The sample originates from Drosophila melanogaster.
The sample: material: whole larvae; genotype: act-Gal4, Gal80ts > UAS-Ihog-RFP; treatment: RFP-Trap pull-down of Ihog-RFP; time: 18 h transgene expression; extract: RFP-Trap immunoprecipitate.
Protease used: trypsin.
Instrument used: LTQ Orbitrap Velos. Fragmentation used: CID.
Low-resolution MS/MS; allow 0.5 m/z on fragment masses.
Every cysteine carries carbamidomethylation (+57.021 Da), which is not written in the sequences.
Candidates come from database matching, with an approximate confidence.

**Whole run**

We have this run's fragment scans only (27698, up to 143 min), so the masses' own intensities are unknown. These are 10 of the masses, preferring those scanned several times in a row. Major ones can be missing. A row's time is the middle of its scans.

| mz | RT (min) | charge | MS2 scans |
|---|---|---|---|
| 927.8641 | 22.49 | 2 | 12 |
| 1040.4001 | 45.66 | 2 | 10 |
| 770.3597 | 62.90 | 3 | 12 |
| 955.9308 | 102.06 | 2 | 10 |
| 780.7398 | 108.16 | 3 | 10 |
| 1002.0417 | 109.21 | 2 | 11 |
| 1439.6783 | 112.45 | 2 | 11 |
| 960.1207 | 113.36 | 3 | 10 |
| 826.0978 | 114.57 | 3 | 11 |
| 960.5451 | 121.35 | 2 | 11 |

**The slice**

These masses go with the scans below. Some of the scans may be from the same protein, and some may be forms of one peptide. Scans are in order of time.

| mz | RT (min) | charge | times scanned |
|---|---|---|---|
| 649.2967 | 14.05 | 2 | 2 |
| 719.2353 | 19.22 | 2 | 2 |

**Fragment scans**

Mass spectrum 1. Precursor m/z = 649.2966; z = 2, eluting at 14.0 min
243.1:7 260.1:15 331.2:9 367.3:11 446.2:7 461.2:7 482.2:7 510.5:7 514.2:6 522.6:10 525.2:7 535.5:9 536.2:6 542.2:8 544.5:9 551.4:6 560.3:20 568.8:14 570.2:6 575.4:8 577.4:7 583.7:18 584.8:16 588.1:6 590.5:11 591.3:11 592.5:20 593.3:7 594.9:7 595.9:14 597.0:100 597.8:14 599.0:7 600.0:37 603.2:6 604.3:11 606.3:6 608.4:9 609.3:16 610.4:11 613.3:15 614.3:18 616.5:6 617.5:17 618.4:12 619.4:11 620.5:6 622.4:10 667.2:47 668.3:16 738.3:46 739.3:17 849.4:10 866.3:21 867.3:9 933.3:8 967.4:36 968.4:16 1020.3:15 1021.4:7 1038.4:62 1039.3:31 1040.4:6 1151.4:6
Leading candidate: VCATQAGQDGYK
Confidence in the match: near certain, 99%
From: Uncharacterized protein (Dmel\CG3984, Q9VFD0)
Peak identities:
260.1: b_2
331.2: b_3
482.2: y_4
542.2: b_5-H2O
560.3: b_5
600.0: y_11++
603.2: a_6
613.3: b_6-H2O
667.2: y_6
668.3: y_6 isotope
738.3: y_7
739.3: y_7 isotope
866.3: y_8
867.3: y_8 isotope
967.4: y_9
968.4: y_9 isotope
1038.4: y_10
1039.3: y_10 isotope
1151.4: b_11

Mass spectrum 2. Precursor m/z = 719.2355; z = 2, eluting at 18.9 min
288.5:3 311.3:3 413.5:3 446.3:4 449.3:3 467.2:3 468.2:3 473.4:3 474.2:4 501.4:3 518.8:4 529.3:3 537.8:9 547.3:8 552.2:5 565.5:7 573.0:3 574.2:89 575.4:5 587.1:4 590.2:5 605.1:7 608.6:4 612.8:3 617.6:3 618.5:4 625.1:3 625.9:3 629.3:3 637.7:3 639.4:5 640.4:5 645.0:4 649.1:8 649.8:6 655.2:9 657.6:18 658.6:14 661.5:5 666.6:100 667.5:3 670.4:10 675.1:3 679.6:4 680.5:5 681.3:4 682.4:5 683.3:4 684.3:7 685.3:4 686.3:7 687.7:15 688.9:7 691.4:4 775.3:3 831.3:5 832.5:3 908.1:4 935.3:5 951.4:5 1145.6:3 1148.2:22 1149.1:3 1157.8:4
Leading candidate: no reliable match

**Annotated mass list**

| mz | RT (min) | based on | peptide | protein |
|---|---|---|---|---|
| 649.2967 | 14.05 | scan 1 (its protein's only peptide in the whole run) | VCATQAGQDGYK | Uncharacterized protein (Q9VFD0) (rests on one peptide) |
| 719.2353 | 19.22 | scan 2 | unknown | - |